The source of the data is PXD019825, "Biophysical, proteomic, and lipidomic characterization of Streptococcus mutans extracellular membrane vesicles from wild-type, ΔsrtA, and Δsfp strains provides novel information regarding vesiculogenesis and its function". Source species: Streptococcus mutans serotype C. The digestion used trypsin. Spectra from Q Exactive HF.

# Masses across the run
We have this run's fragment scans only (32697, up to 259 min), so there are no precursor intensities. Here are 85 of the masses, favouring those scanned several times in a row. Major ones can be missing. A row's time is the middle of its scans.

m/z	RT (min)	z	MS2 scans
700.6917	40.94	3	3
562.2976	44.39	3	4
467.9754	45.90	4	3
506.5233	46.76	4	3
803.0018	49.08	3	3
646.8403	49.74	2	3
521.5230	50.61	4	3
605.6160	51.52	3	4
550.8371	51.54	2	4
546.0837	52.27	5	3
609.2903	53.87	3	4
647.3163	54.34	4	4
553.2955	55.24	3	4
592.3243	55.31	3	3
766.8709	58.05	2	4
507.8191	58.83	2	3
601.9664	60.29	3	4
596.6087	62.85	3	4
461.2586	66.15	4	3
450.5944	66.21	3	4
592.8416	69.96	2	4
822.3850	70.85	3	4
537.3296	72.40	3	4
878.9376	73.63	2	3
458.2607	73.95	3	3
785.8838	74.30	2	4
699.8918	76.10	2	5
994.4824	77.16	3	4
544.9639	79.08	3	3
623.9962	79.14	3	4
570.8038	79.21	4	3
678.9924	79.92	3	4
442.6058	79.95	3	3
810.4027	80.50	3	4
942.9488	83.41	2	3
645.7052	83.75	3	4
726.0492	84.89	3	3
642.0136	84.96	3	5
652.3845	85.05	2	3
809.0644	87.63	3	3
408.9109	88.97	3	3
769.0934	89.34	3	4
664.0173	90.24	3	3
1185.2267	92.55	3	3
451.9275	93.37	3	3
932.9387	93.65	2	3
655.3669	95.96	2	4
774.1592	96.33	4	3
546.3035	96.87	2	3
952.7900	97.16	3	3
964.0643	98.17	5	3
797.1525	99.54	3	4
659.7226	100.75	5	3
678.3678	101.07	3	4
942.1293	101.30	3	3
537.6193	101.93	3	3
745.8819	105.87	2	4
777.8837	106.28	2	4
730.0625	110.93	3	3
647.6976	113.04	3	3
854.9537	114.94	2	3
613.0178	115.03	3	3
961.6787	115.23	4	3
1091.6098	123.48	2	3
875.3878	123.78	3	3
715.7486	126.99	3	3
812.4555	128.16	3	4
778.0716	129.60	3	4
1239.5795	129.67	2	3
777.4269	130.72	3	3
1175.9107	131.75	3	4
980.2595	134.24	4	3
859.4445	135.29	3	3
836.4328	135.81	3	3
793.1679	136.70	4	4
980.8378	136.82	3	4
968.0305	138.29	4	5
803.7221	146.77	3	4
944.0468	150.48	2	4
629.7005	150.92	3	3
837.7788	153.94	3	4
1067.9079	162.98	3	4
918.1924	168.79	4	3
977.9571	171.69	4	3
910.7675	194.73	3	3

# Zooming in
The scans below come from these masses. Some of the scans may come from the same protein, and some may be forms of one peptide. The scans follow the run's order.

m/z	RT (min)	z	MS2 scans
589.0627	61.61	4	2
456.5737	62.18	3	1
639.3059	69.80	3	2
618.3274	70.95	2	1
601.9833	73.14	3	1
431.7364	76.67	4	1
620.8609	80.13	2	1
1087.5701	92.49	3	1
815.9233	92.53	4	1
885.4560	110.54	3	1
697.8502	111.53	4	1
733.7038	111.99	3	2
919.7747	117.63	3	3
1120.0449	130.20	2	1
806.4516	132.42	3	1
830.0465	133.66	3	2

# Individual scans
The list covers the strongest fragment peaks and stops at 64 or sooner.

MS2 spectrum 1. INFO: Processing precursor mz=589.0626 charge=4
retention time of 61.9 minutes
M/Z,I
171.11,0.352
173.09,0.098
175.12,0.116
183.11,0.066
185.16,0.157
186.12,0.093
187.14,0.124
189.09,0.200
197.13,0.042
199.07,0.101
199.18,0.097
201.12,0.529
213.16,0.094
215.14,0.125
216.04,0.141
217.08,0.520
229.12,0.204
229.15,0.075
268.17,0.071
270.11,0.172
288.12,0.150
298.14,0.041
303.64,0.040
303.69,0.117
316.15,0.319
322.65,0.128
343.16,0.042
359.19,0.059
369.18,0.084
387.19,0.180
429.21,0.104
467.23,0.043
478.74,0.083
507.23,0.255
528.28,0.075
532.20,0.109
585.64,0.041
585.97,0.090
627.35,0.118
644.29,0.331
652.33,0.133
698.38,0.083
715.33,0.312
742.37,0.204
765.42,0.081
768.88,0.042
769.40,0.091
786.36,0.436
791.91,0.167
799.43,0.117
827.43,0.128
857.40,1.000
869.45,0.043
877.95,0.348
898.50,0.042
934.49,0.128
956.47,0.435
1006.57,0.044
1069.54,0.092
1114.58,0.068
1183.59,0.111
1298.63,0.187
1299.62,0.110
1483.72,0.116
Fragment annotation: 175.12 y1; 507.23 y4; 644.29 y5; 322.65 y5^2+; 715.33 y6; 786.36 y7; 857.40 y8; 429.21 y8^2+; 956.47 y9; 478.74 y9^2+; 1183.59 y11; 1298.63 y12; 1483.72 y14; 742.37 y14^2+; 791.91 y15^2+; 528.28 y15^3+; 827.43 y16^2+; 877.95 y17^2+; 585.64 y17^3+; 934.49 y18^2+; 171.11 b2; 387.19 b4; 369.18 b4-18; 359.19 a4; 173.09 int TA; 185.16 int VI-28; 186.12 int GK; 187.14 int IT-28; 189.09 int SE-28; 197.13 int IT-18; 199.07 int SE-18; 201.12 int EV-28; 213.16 int VI; 215.14 int IT; 217.08 int SE; 229.12 int EV; 270.11 int ASE-18; 288.12 int ASE; 298.14 int SEV-18; 316.15 int SEV; 343.16 int DNL
Likeliest peptide: VASEVITAVGKDNLVAAAHC(cam)ATR
ID confidence: confident, 99%
Source protein: PTS system sucrose-specific EIIBCA component (scrA, P12655)

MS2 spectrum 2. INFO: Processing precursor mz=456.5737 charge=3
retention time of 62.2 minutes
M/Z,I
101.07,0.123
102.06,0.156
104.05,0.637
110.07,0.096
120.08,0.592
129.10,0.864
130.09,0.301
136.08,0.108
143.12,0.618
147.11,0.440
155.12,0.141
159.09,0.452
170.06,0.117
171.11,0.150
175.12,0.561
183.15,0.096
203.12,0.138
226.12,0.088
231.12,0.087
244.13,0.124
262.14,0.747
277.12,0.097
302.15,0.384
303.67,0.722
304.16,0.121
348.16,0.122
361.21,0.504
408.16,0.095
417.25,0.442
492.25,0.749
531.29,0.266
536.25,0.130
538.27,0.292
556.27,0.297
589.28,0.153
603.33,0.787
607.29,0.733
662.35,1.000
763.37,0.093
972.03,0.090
Fragment annotation: 147.11 y1; 262.14 y2; 361.21 y3; 492.25 y4; 662.35 y6; 536.25 b4; 607.29 b5; 129.10 y1-18; 130.09 y1-17; 244.13 y2-18; 589.28 b5-18; 143.12 int AV-28; 171.11 int AV; 203.12 int MV-28; 231.12 int MV; 277.12 int FE; 302.15 int GLM; 348.16 int FEA; 408.16 int MFE; 102.06 immonium E; 104.05 immonium M; 120.08 immonium F
Likeliest peptide: KMFEAVGLMVDK
ID confidence: confident, 99%
Source protein: Pseudouridine synthase (rluB, Q8DSR0)

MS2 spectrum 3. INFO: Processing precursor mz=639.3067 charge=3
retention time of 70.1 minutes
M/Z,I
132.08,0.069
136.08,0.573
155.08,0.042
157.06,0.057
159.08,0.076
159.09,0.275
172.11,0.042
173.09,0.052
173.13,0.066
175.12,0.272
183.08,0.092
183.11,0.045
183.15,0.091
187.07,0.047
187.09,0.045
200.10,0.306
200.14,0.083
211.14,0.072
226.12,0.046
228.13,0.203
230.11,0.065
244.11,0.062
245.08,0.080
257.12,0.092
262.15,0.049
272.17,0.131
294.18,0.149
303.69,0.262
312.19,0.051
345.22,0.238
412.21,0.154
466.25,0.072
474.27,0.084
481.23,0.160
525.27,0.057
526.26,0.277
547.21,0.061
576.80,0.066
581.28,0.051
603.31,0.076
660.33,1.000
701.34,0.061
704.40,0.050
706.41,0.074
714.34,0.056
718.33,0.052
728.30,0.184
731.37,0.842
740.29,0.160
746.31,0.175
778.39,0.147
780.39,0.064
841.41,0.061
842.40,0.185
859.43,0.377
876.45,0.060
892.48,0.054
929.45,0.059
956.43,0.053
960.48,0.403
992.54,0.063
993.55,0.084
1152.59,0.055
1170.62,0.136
Fragment annotation: 175.12 y1; 345.22 y3; 474.27 y4; 603.31 y5; 660.33 y6; 731.37 y7; 859.43 y8; 960.48 y9; 1170.62 y11; 200.10 b2; 257.12 b3; 746.31 b7; 956.43 b9; 714.34 y7-17; 841.41 y8-18; 842.40 y8-17; 1152.59 y11-18; 576.80 y11-18^2+; 183.08 b2-17; 728.30 b7-18; 172.11 a2; 159.08 int GE-28; 183.15 int PL-28; 187.07 int GE; 211.14 int PL; 230.11 int TQ; 244.11 int GW; 294.18 int TPL-18; 312.19 int TPL; 159.09 immonium W
Likeliest peptide: AQGWSDTPLTQAGEEGIR
ID confidence: confident, 99%
Source protein: Histidine phosphatase family protein (IGS65_008010, A0A0A8K891)

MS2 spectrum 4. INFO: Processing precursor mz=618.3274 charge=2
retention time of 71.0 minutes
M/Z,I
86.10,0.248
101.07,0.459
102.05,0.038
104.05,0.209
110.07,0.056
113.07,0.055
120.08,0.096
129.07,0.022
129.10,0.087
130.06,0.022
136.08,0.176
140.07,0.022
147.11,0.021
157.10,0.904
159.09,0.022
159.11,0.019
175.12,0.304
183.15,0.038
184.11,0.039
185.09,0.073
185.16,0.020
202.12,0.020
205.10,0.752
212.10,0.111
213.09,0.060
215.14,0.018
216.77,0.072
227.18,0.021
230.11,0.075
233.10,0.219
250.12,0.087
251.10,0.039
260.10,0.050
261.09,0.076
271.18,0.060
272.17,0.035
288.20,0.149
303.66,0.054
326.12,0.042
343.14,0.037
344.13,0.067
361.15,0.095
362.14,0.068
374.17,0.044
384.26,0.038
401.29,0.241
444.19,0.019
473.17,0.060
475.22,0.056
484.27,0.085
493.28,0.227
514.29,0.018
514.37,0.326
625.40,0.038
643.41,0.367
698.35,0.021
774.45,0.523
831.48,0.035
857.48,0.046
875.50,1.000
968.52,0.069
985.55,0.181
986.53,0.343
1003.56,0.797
Fragment annotation: 175.12 y1; 288.20 y2; 401.29 y3; 514.37 y4; 643.41 y5; 774.45 y6; 875.50 y7; 1003.56 y8; 233.10 b2; 361.15 b3; 271.18 y2-17; 384.26 y3-17; 625.40 y5-18; 985.55 y8-18; 986.53 y8-17; 493.28 y8-18^2+; 343.14 b3-18; 344.13 b3-17; 444.19 b4-18; 205.10 a2; 202.12 int QT-28; 212.10 int QT-18; 227.18 int II; 230.11 int QT; 260.10 int MQ; 261.09 int ME; 362.14 int TME; 374.17 int MEI; 475.22 int TMEI; 86.10 immonium L/I; 101.07 immonium Q; 102.05 immonium E; 104.05 immonium M
Likeliest peptide: TMQTMEIILR
ID confidence: confident, 99%
Source protein: Histidine phosphatase family protein (IGS65_008010, A0A0A8K891)

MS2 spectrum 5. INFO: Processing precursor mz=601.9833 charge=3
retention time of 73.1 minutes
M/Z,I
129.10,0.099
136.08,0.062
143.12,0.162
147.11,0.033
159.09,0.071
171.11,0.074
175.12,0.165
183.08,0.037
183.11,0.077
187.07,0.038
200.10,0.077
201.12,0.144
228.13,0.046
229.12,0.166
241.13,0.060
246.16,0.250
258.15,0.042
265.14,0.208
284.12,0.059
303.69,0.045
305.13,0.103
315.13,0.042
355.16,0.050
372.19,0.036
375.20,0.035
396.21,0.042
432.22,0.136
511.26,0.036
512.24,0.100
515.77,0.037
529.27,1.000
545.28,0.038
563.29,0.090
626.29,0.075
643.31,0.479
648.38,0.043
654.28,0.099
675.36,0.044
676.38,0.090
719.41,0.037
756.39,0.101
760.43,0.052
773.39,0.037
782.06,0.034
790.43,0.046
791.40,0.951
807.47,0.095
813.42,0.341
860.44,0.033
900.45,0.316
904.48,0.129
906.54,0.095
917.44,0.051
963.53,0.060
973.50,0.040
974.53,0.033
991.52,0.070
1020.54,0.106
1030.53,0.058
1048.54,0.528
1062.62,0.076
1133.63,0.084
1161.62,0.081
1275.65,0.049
Fragment annotation: 175.12 y1; 246.16 y2; 375.20 y3; 432.22 y4; 529.27 y5; 265.14 y5^2+; 643.31 y6; 756.39 y7; 813.42 y8; 900.45 y9; 563.29 b5; 676.38 b6; 791.40 b7; 396.21 b7^2+; 904.48 b8; 991.52 b9; 1048.54 b10; 1161.62 b11; 511.26 y5-18; 512.24 y5-17; 626.29 y6-17; 241.13 b2-17; 545.28 b5-18; 773.39 b7-18; 973.50 b9-18; 1030.53 b10-18; 515.77 b10-18^2+; 648.38 a6; 963.53 a9; 1020.54 a10; 1133.63 a11; 143.12 int GL-28; 171.11 int GL; 183.11 int LS-18; 187.07 int GE; 201.12 int LS; 228.13 int LN; 229.12 int LD; 284.12 int PGE; 355.16 int PGEA; 372.19 int SGLN
Likeliest peptide: TRFGTLDLSGLNPGEAR
ID confidence: confident, 99%
Source protein: Pseudouridine synthase (rluB, Q8DSR0)

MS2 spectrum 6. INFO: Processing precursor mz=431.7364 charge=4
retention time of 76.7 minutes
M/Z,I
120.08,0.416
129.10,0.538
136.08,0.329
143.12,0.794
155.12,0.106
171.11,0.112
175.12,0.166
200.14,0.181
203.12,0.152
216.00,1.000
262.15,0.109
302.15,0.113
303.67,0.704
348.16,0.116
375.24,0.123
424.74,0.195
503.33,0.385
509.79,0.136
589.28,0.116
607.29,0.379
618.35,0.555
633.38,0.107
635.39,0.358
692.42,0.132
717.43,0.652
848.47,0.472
Relative to scan 2, the neutral mass is about 356.22 Da heavier. Recurring here: scan 2's b5. Shifted by that mass: scan 2's y1 to 503.33 (y4 here), y2 to 618.35 (y5 here), y3 to 717.43 (y6 here), y4 to 848.47 (y7 here).
Fragment annotation: 175.12 y1; 262.15 y2; 375.24 y3; 503.33 y4; 618.35 y5; 717.43 y6; 848.47 y7; 424.74 y7^2+; 509.79 y9^2+; 607.29 b5; 589.28 b5-18; 143.12 int AV-28; 171.11 int AV; 302.15 int GLM; 348.16 int FEA; 120.08 immonium F
Likeliest peptide: KMFEAVGLMVDKLSR
ID confidence: confident, 99%
Source protein: Pseudouridine synthase (rluB, Q8DSR0)

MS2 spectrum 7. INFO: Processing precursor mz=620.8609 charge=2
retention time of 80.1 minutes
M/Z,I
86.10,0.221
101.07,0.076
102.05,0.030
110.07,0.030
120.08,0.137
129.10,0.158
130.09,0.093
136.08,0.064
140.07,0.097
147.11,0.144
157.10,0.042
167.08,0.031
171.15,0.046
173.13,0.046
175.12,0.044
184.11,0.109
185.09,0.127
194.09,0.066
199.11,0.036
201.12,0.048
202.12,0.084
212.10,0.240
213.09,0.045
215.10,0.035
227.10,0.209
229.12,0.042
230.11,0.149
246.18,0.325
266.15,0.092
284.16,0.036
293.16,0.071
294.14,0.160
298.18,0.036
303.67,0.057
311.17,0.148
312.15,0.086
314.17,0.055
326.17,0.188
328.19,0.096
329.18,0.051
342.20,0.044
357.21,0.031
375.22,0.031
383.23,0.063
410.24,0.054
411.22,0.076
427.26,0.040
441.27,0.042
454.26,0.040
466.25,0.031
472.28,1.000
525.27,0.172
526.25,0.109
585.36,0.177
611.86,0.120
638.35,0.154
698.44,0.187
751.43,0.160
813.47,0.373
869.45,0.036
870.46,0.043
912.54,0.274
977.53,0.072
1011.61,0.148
Fragment annotation: 147.11 y1; 246.18 y2; 375.22 y3; 472.28 y4; 585.36 y5; 698.44 y6; 813.47 y7; 912.54 y8; 1011.61 y9; 230.11 b2; 329.18 b3; 129.10 y1-18; 130.09 y1-17; 357.21 y3-18; 454.26 y4-18; 212.10 b2-18; 213.09 b2-17; 311.17 b3-18; 312.15 b3-17; 410.24 b4-18; 411.22 b4-17; 525.27 b5-18; 526.25 b5-17; 638.35 b6-18; 751.43 b7-18; 977.53 b9-18; 101.07 a1; 202.12 a2; 611.86 p-18^2+; 173.13 int TV-28; 199.11 int PE-28; 201.12 int TV; 215.10 int VD; 227.10 int PE; 229.12 int DL; 314.17 int VVD; 326.17 int PEV; 328.19 int VDL; 342.20 int DLL; 427.26 int VVDL; 441.27 int VDLL; 86.10 immonium L/I; 102.05 immonium E
Likeliest peptide: QTVVDLLPEVK
ID confidence: confident, 99%
Source protein: Pseudouridine synthase (rluB, Q8DSR0)

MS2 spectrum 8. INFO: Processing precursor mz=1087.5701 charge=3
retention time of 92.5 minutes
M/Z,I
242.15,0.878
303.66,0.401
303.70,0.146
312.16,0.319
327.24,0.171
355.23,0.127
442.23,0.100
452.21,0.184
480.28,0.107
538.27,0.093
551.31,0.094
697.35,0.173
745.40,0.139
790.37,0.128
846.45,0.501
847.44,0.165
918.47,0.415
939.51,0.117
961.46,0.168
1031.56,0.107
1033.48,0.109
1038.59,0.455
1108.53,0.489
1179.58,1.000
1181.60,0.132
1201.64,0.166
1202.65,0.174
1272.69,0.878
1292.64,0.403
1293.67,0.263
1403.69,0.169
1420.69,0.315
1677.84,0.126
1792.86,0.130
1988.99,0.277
Fragment annotation: 480.28 y4; 551.31 y5; 745.40 y7; 846.45 y8; 961.46 y9; 1108.53 y10; 1179.58 y11; 1292.64 y12; 1420.69 y13; 1677.84 y16; 1792.86 y17; 1988.99 y19; 242.15 b3; 355.23 b4; 939.51 b10; 1038.59 b11; 1201.64 b12; 1272.69 b13; 1403.69 y13-17; 312.16 int PVD
Likeliest peptide: GIAIKPSGNTVYAPVDGTVQIAFDTGHAYGIK
ID confidence: confident, 99%
Source protein: PTS system sucrose-specific EIIBCA component (scrA, P12655)

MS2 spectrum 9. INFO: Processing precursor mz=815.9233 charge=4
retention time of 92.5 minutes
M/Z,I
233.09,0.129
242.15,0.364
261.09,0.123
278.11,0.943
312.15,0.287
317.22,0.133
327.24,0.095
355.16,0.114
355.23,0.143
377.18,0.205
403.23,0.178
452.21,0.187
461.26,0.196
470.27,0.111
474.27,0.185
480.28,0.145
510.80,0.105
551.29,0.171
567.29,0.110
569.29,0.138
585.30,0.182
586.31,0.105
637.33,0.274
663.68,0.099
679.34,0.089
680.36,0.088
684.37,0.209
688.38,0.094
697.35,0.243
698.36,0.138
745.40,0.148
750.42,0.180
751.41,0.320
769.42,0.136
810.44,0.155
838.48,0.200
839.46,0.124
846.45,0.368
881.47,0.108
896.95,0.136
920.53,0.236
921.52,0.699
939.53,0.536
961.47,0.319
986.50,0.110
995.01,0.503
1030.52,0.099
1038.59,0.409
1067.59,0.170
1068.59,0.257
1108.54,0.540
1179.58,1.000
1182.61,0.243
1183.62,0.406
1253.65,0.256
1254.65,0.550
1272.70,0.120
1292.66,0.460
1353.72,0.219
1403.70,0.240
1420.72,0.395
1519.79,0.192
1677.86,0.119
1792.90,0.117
The same neutral mass as scan 8, at another charge and at about the same time. The peaks in common include that scan's y7, y8, y9, y10, y11, y12, y13 and y16.
Fragment annotation: 317.22 y3; 480.28 y4; 688.38 y6; 745.40 y7; 846.45 y8; 961.47 y9; 1108.54 y10; 1179.58 y11; 1292.66 y12; 1420.72 y13; 1519.79 y14; 1677.86 y16; 1792.90 y17; 896.95 y17^2+; 995.01 y19^2+; 663.68 y19^3+; 1030.52 y20^2+; 242.15 b3; 355.23 b4; 838.48 b9; 939.53 b10; 470.27 b10^2+; 1038.59 b11; 1272.70 b13; 1403.70 y13-17; 986.50 y19-17^2+; 921.52 b10-18; 461.26 b10-18^2+; 510.80 b11-18^2+; 327.24 a4; 312.15 int PVD; 569.29 int PVDGTV
Likeliest peptide: GIAIKPSGNTVYAPVDGTVQIAFDTGHAYGIK
ID confidence: probable, 90%
Source protein: PTS system sucrose-specific EIIBCA component (scrA, P12655)
Likely interfering peptide: YNVADFGLIYAGAQK (2+, m/z 815.42): 278.11 b2; 377.18 b3; 474.27 y5; 637.33 y6; 750.42 y7; 1067.59 y10; 1182.61 y11; 1253.65 y12

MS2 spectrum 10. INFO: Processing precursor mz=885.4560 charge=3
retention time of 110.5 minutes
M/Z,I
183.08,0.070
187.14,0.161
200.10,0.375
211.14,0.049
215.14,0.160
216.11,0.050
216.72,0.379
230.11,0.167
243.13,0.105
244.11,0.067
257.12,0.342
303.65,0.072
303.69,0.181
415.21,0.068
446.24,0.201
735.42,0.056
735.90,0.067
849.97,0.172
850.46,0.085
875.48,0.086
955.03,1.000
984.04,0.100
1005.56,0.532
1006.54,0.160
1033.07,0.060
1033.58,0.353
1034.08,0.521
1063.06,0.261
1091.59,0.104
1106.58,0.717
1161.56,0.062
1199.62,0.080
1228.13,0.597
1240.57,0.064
Fragment annotation: 735.42 y14^2+; 849.97 y16^2+; 955.03 y18^2+; 1005.56 y19^2+; 1063.06 y20^2+; 1106.58 y21^2+; 1199.62 y22^2+; 1228.13 y23^2+; 200.10 b2; 257.12 b3; 183.08 b2-17; 187.14 int LT-28; 211.14 int PL; 215.14 int LT; 216.11 int GW-28; 230.11 int TQ; 243.13 int EL; 244.11 int GW
Likeliest peptide: AQGWSDTPLTQAGEEGIRELGIGLR
ID confidence: probable, 90%
Source protein: Histidine phosphatase family protein (IGS65_008010, A0A0A8K891)

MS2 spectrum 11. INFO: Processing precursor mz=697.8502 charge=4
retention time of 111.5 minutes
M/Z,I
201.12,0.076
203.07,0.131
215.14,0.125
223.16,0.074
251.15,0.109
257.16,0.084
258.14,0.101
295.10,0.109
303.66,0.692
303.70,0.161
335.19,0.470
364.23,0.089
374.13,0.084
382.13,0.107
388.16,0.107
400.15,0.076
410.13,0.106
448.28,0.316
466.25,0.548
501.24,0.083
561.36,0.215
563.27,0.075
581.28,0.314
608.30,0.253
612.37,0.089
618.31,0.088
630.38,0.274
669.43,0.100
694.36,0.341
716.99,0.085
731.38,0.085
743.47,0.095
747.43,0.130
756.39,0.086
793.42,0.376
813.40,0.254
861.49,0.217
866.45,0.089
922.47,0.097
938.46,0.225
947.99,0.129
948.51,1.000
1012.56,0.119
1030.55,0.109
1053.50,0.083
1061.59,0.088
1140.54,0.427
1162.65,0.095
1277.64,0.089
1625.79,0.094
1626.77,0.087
Fragment annotation: 608.30 y5; 793.42 y7; 922.47 y8; 1053.50 y9; 1140.54 y10; 1625.79 y15; 813.40 y15^2+; 938.46 y17^2+; 203.07 b2; 374.13 b4; 257.16 y2-18; 258.14 y2-17; 364.23 int LIH
Likeliest peptide: SDNGAEILIHIGIDTVSMEGKGFEQK
ID confidence: probable, 90%
Source protein: PTS system sucrose-specific EIIBCA component (scrA, P12655)
Likely interfering peptide: IKTSTVIADTISNWLISTK (3+, m/z 697.73): 335.19 y3; 448.28 y4; 561.36 y5; 630.38 b6; 743.47 b7; 861.49 y7; 948.51 y8; 1061.59 y9; 1162.65 y10

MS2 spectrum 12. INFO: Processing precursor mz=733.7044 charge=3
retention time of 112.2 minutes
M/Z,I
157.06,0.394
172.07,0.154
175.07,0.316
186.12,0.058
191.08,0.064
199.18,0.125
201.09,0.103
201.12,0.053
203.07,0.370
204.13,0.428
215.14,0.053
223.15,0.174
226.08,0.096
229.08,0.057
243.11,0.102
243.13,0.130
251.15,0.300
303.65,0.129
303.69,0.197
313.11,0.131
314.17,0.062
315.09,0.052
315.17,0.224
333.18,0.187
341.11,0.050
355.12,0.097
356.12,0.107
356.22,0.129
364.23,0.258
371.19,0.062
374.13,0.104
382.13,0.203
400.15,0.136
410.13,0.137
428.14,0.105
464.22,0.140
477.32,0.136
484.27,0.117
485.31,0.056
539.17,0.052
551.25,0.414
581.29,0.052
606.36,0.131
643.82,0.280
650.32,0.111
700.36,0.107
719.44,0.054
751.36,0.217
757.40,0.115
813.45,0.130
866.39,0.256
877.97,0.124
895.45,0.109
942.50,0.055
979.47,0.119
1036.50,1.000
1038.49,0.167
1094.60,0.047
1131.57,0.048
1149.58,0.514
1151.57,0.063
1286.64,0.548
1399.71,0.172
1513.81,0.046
Relative to scan 11, this peptide measures about 589.28 Da lighter. Recurring here: that scan's b2 and b4. Moved by the same mass, divided by the ion's charge: that scan's y7 to 204.13 (y2 here), y9 to 464.22 (y4 here), y10 to 551.25 (y5 here), y15 to 1036.50 (y10 here), y17^2+ to 643.82 (y12^2+ here).
Fragment annotation: 204.13 y2; 333.18 y3; 464.22 y4; 551.25 y5; 650.32 y6; 751.36 y7; 866.39 y8; 979.47 y9; 1036.50 y10; 1149.58 y11; 1286.64 y12; 643.82 y12^2+; 1399.71 y13; 700.36 y13^2+; 813.45 y15^2+; 877.97 y16^2+; 203.07 b2; 374.13 b4; 186.12 y2-18; 315.17 y3-18; 1131.57 y11-18; 356.12 b4-18; 428.14 b5-17; 895.45 b9-18; 175.07 a2; 172.07 int NG; 201.09 int AE; 201.12 int TV; 215.14 int EI-28; 223.15 int IH-28; 243.11 int NGA; 243.13 int EI; 251.15 int IH; 314.17 int AEI; 356.22 int EIL; 364.23 int LIH; 371.19 int GAEI; 477.32 int ILIH
Likeliest peptide: SDNGAEILIHIGIDTVSMEGK
ID confidence: confident, 99%
Source protein: PTS system sucrose-specific EIIBCA component (scrA, P12655)

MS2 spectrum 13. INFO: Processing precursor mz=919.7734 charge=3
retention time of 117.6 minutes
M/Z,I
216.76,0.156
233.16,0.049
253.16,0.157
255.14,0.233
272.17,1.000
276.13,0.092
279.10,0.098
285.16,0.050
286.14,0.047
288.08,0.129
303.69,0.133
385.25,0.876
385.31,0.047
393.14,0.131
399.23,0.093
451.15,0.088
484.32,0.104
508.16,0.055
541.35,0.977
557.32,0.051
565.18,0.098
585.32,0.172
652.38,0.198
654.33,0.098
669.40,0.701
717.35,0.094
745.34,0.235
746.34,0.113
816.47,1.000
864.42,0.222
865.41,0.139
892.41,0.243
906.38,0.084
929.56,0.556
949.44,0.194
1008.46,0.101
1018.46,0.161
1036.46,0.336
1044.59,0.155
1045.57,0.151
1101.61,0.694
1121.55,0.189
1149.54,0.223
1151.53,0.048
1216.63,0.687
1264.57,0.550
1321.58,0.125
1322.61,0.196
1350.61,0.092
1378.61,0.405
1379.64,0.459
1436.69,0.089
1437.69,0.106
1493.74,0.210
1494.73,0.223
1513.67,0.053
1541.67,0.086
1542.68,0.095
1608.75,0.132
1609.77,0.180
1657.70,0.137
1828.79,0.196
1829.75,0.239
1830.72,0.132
Fragment annotation: 272.17 y2; 385.25 y3; 484.32 y4; 541.35 y5; 669.40 y6; 816.47 y7; 929.56 y8; 1044.59 y9; 1101.61 y10; 1216.63 y11; 1493.74 y14; 1608.75 y15; 1322.61 y23^2+; 399.23 b3; 585.32 b4; 745.34 b5; 892.41 b6; 949.44 b7; 1036.46 b8; 1149.54 b9; 1264.57 b10; 1321.58 b11; 1378.61 b12; 1541.67 b13; 1828.79 b16; 255.14 y2-17; 652.38 y6-17; 253.16 b2-17; 1018.46 b8-18; 906.38 b16-17^2+; 557.32 a4; 717.35 a5; 864.42 a6; 1121.55 a9; 276.13 int FQ; 279.10 int YD; 285.16 int QGV; 286.14 int LDG; 288.08 int DGD; 393.14 int DGGY; 451.15 int YDGD; 1494.73 y14 M+1; 1542.68 b13 M+1
Likeliest peptide: IREWC(cam)FGSLDGGYDGDLFQGVLPR
ID confidence: confident, 99%
Source protein: Histidine phosphatase family protein (IGS65_008010, A0A0A8K891)

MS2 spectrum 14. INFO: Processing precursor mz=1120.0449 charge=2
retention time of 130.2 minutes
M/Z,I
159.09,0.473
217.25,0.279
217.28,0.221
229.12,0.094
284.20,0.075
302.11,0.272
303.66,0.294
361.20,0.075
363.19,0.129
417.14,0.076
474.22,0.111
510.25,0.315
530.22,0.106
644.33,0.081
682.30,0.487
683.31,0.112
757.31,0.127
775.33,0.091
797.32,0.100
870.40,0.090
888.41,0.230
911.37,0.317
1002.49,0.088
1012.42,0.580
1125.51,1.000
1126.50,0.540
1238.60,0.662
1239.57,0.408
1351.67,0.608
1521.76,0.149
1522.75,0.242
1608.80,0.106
Fragment annotation: 363.19 y3; 510.25 y4; 682.30 y6; 797.32 y7; 911.37 y8; 1012.42 y9; 1125.51 y10; 1238.60 y11; 1351.67 y12; 1521.76 y14; 1608.80 y15; 229.12 b2; 530.22 b4; 775.33 b7; 888.41 b8; 757.31 b7-18; 870.40 b8-18; 284.20 int GLL; 302.11 int DW; 159.09 immonium W; 1522.75 y14 M+1
Likeliest peptide: LDWDTSGLLILTNDGDFTDK
ID confidence: confident, 99%
Source protein: Pseudouridine synthase (rluB, Q8DSR0)

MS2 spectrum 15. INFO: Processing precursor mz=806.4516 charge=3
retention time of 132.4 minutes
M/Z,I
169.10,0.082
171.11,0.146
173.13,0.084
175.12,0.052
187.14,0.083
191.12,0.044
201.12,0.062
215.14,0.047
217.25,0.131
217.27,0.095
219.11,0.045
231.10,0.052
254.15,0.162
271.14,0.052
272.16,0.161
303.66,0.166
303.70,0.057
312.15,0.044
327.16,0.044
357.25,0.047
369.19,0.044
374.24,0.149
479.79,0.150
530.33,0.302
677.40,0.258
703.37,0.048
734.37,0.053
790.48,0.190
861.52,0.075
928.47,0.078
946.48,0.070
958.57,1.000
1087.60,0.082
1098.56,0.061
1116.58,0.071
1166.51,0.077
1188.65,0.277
Fragment annotation: 374.24 y3; 530.33 y5; 677.40 y6; 790.48 y7; 861.52 y8; 958.57 y9; 479.79 y9^2+; 1087.60 y10; 1188.65 y11; 171.11 b2; 946.48 b11; 1116.58 b13; 327.16 b4-18; 928.47 b11-18; 1098.56 b13-18; 169.10 int PA; 173.13 int LS-28; 187.14 int IT-28; 201.12 int LS; 215.14 int IT; 231.10 int TE; 254.15 int SAL-18; 271.14 int GVN; 272.16 int SAL
Likeliest peptide: GLSSSSGVSALLGITEPALFGVNLK
ID confidence: probable, 90%
Source protein: PTS system sucrose-specific EIIBCA component (scrA, P12655)

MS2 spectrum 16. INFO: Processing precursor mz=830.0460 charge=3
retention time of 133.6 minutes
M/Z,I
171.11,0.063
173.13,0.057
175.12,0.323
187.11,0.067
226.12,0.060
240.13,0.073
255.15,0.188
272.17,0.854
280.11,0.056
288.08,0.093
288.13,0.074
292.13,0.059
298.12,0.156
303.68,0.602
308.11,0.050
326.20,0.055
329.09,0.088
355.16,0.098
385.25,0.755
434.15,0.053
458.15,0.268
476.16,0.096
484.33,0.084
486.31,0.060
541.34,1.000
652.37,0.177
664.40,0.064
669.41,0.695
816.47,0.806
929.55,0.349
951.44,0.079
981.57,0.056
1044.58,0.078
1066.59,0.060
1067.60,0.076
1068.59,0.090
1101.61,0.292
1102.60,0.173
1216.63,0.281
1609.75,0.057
Against scan 13, this peptide measures about 269.18 Da lighter. The peaks in common include scan 13's y4, y5, y6, y7, y8, y9, y10 and y11. Moved by the same mass: that scan's b5 to 476.16 (b3 here).
Fragment annotation: 175.12 y1; 272.17 y2; 385.25 y3; 484.33 y4; 541.34 y5; 669.41 y6; 816.47 y7; 929.55 y8; 1044.58 y9; 1101.61 y10; 1216.63 y11; 476.16 b3; 255.15 y2-17; 652.37 y6-17; 298.12 b2-18; 458.15 b3-18; 288.13 a2; 280.11 int C(cam)F-28; 288.08 int DGD; 292.13 int FGS; 308.11 int C(cam)F
Likeliest peptide: EWC(cam)FGSLDGGYDGDLFQGVLPR
ID confidence: confident, 99%
Source protein: Histidine phosphatase family protein (IGS65_008010, A0A0A8K891)

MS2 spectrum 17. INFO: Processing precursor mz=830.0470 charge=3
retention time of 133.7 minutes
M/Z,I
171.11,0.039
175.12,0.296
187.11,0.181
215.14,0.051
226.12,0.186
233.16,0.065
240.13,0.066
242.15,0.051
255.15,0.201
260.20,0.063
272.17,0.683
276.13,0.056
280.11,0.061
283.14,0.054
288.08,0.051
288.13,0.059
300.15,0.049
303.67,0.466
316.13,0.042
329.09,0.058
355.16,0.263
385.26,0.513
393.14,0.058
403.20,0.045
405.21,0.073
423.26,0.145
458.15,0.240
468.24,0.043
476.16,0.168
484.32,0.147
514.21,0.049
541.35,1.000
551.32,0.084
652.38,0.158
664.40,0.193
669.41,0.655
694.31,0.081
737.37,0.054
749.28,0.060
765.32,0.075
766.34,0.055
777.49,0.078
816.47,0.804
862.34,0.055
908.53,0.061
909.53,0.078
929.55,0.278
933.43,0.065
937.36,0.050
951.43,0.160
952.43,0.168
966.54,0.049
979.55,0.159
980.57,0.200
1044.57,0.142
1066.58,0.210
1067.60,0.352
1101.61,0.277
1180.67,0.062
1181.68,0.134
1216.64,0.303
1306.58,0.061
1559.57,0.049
The same precursor as scan 16 and at about the same time. Shared peaks include that scan's y3, y4, y5, y6, y7, y8, y9 and y10.
Fragment annotation: 175.12 y1; 272.17 y2; 385.26 y3; 484.32 y4; 541.35 y5; 669.41 y6; 816.47 y7; 929.55 y8; 1044.57 y9; 1101.61 y10; 316.13 b2; 476.16 b3; 1559.57 b14; 255.15 y2-17; 652.38 y6-17; 458.15 b3-18; 749.28 b6-18; 288.13 a2; 276.13 int FQ; 288.08 int DGD; 393.14 int DGGY; 405.21 int FGSL
Likeliest peptide: EWC(cam)FGSLDGGYDGDLFQGVLPR
ID confidence: confident, 99%
Source protein: Histidine phosphatase family protein (IGS65_008010, A0A0A8K891)

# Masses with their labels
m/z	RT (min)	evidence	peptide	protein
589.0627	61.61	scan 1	VASEVITAVGKDNLVAAAHC(cam)ATR	scrA
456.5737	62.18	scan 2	KMFEAVGLMVDK	rluB
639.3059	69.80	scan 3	AQGWSDTPLTQAGEEGIR	Histidine phosphatase family protein (A0A0A8K891)
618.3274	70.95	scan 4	TMQTMEIILR	Histidine phosphatase family protein (A0A0A8K891)
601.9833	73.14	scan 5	TRFGTLDLSGLNPGEAR	rluB
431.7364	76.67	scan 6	KMFEAVGLMVDKLSR	rluB
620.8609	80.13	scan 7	QTVVDLLPEVK	rluB
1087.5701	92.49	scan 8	GIAIKPSGNTVYAPVDGTVQIAFDTGHAYGIK	scrA
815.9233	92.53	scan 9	GIAIKPSGNTVYAPVDGTVQIAFDTGHAYGIK	scrA
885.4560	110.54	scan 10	AQGWSDTPLTQAGEEGIRELGIGLR	Histidine phosphatase family protein (A0A0A8K891)
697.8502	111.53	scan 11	SDNGAEILIHIGIDTVSMEGKGFEQK	scrA
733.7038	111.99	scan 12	SDNGAEILIHIGIDTVSMEGK	scrA
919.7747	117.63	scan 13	IREWC(cam)FGSLDGGYDGDLFQGVLPR	Histidine phosphatase family protein (A0A0A8K891)
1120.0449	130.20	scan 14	LDWDTSGLLILTNDGDFTDK	rluB
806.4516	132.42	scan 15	GLSSSSGVSALLGITEPALFGVNLK	scrA
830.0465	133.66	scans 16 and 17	EWC(cam)FGSLDGGYDGDLFQGVLPR	Histidine phosphatase family protein (A0A0A8K891)

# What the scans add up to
- Scans 1, 8, 9, 11, 12 and 15: 5 peptides of PTS system sucrose-specific EIIBCA component (scrA, P12655). These scans cover residues 6-28, 384-408 and 544-601 of its 664 residues.
- Scans 2, 5, 6, 7 and 14: 5 peptides of Pseudouridine synthase (rluB, Q8DSR0). These scans cover residues 81-91, 100-119 and 191-222 of its 240 residues.
- Scans 3, 4, 10, 13, 16 and 17: 5 peptides of Histidine phosphatase family protein (IGS65_008010, A0A0A8K891). These scans cover residues 22-46, 63-72 and 87-110 of its 236 residues.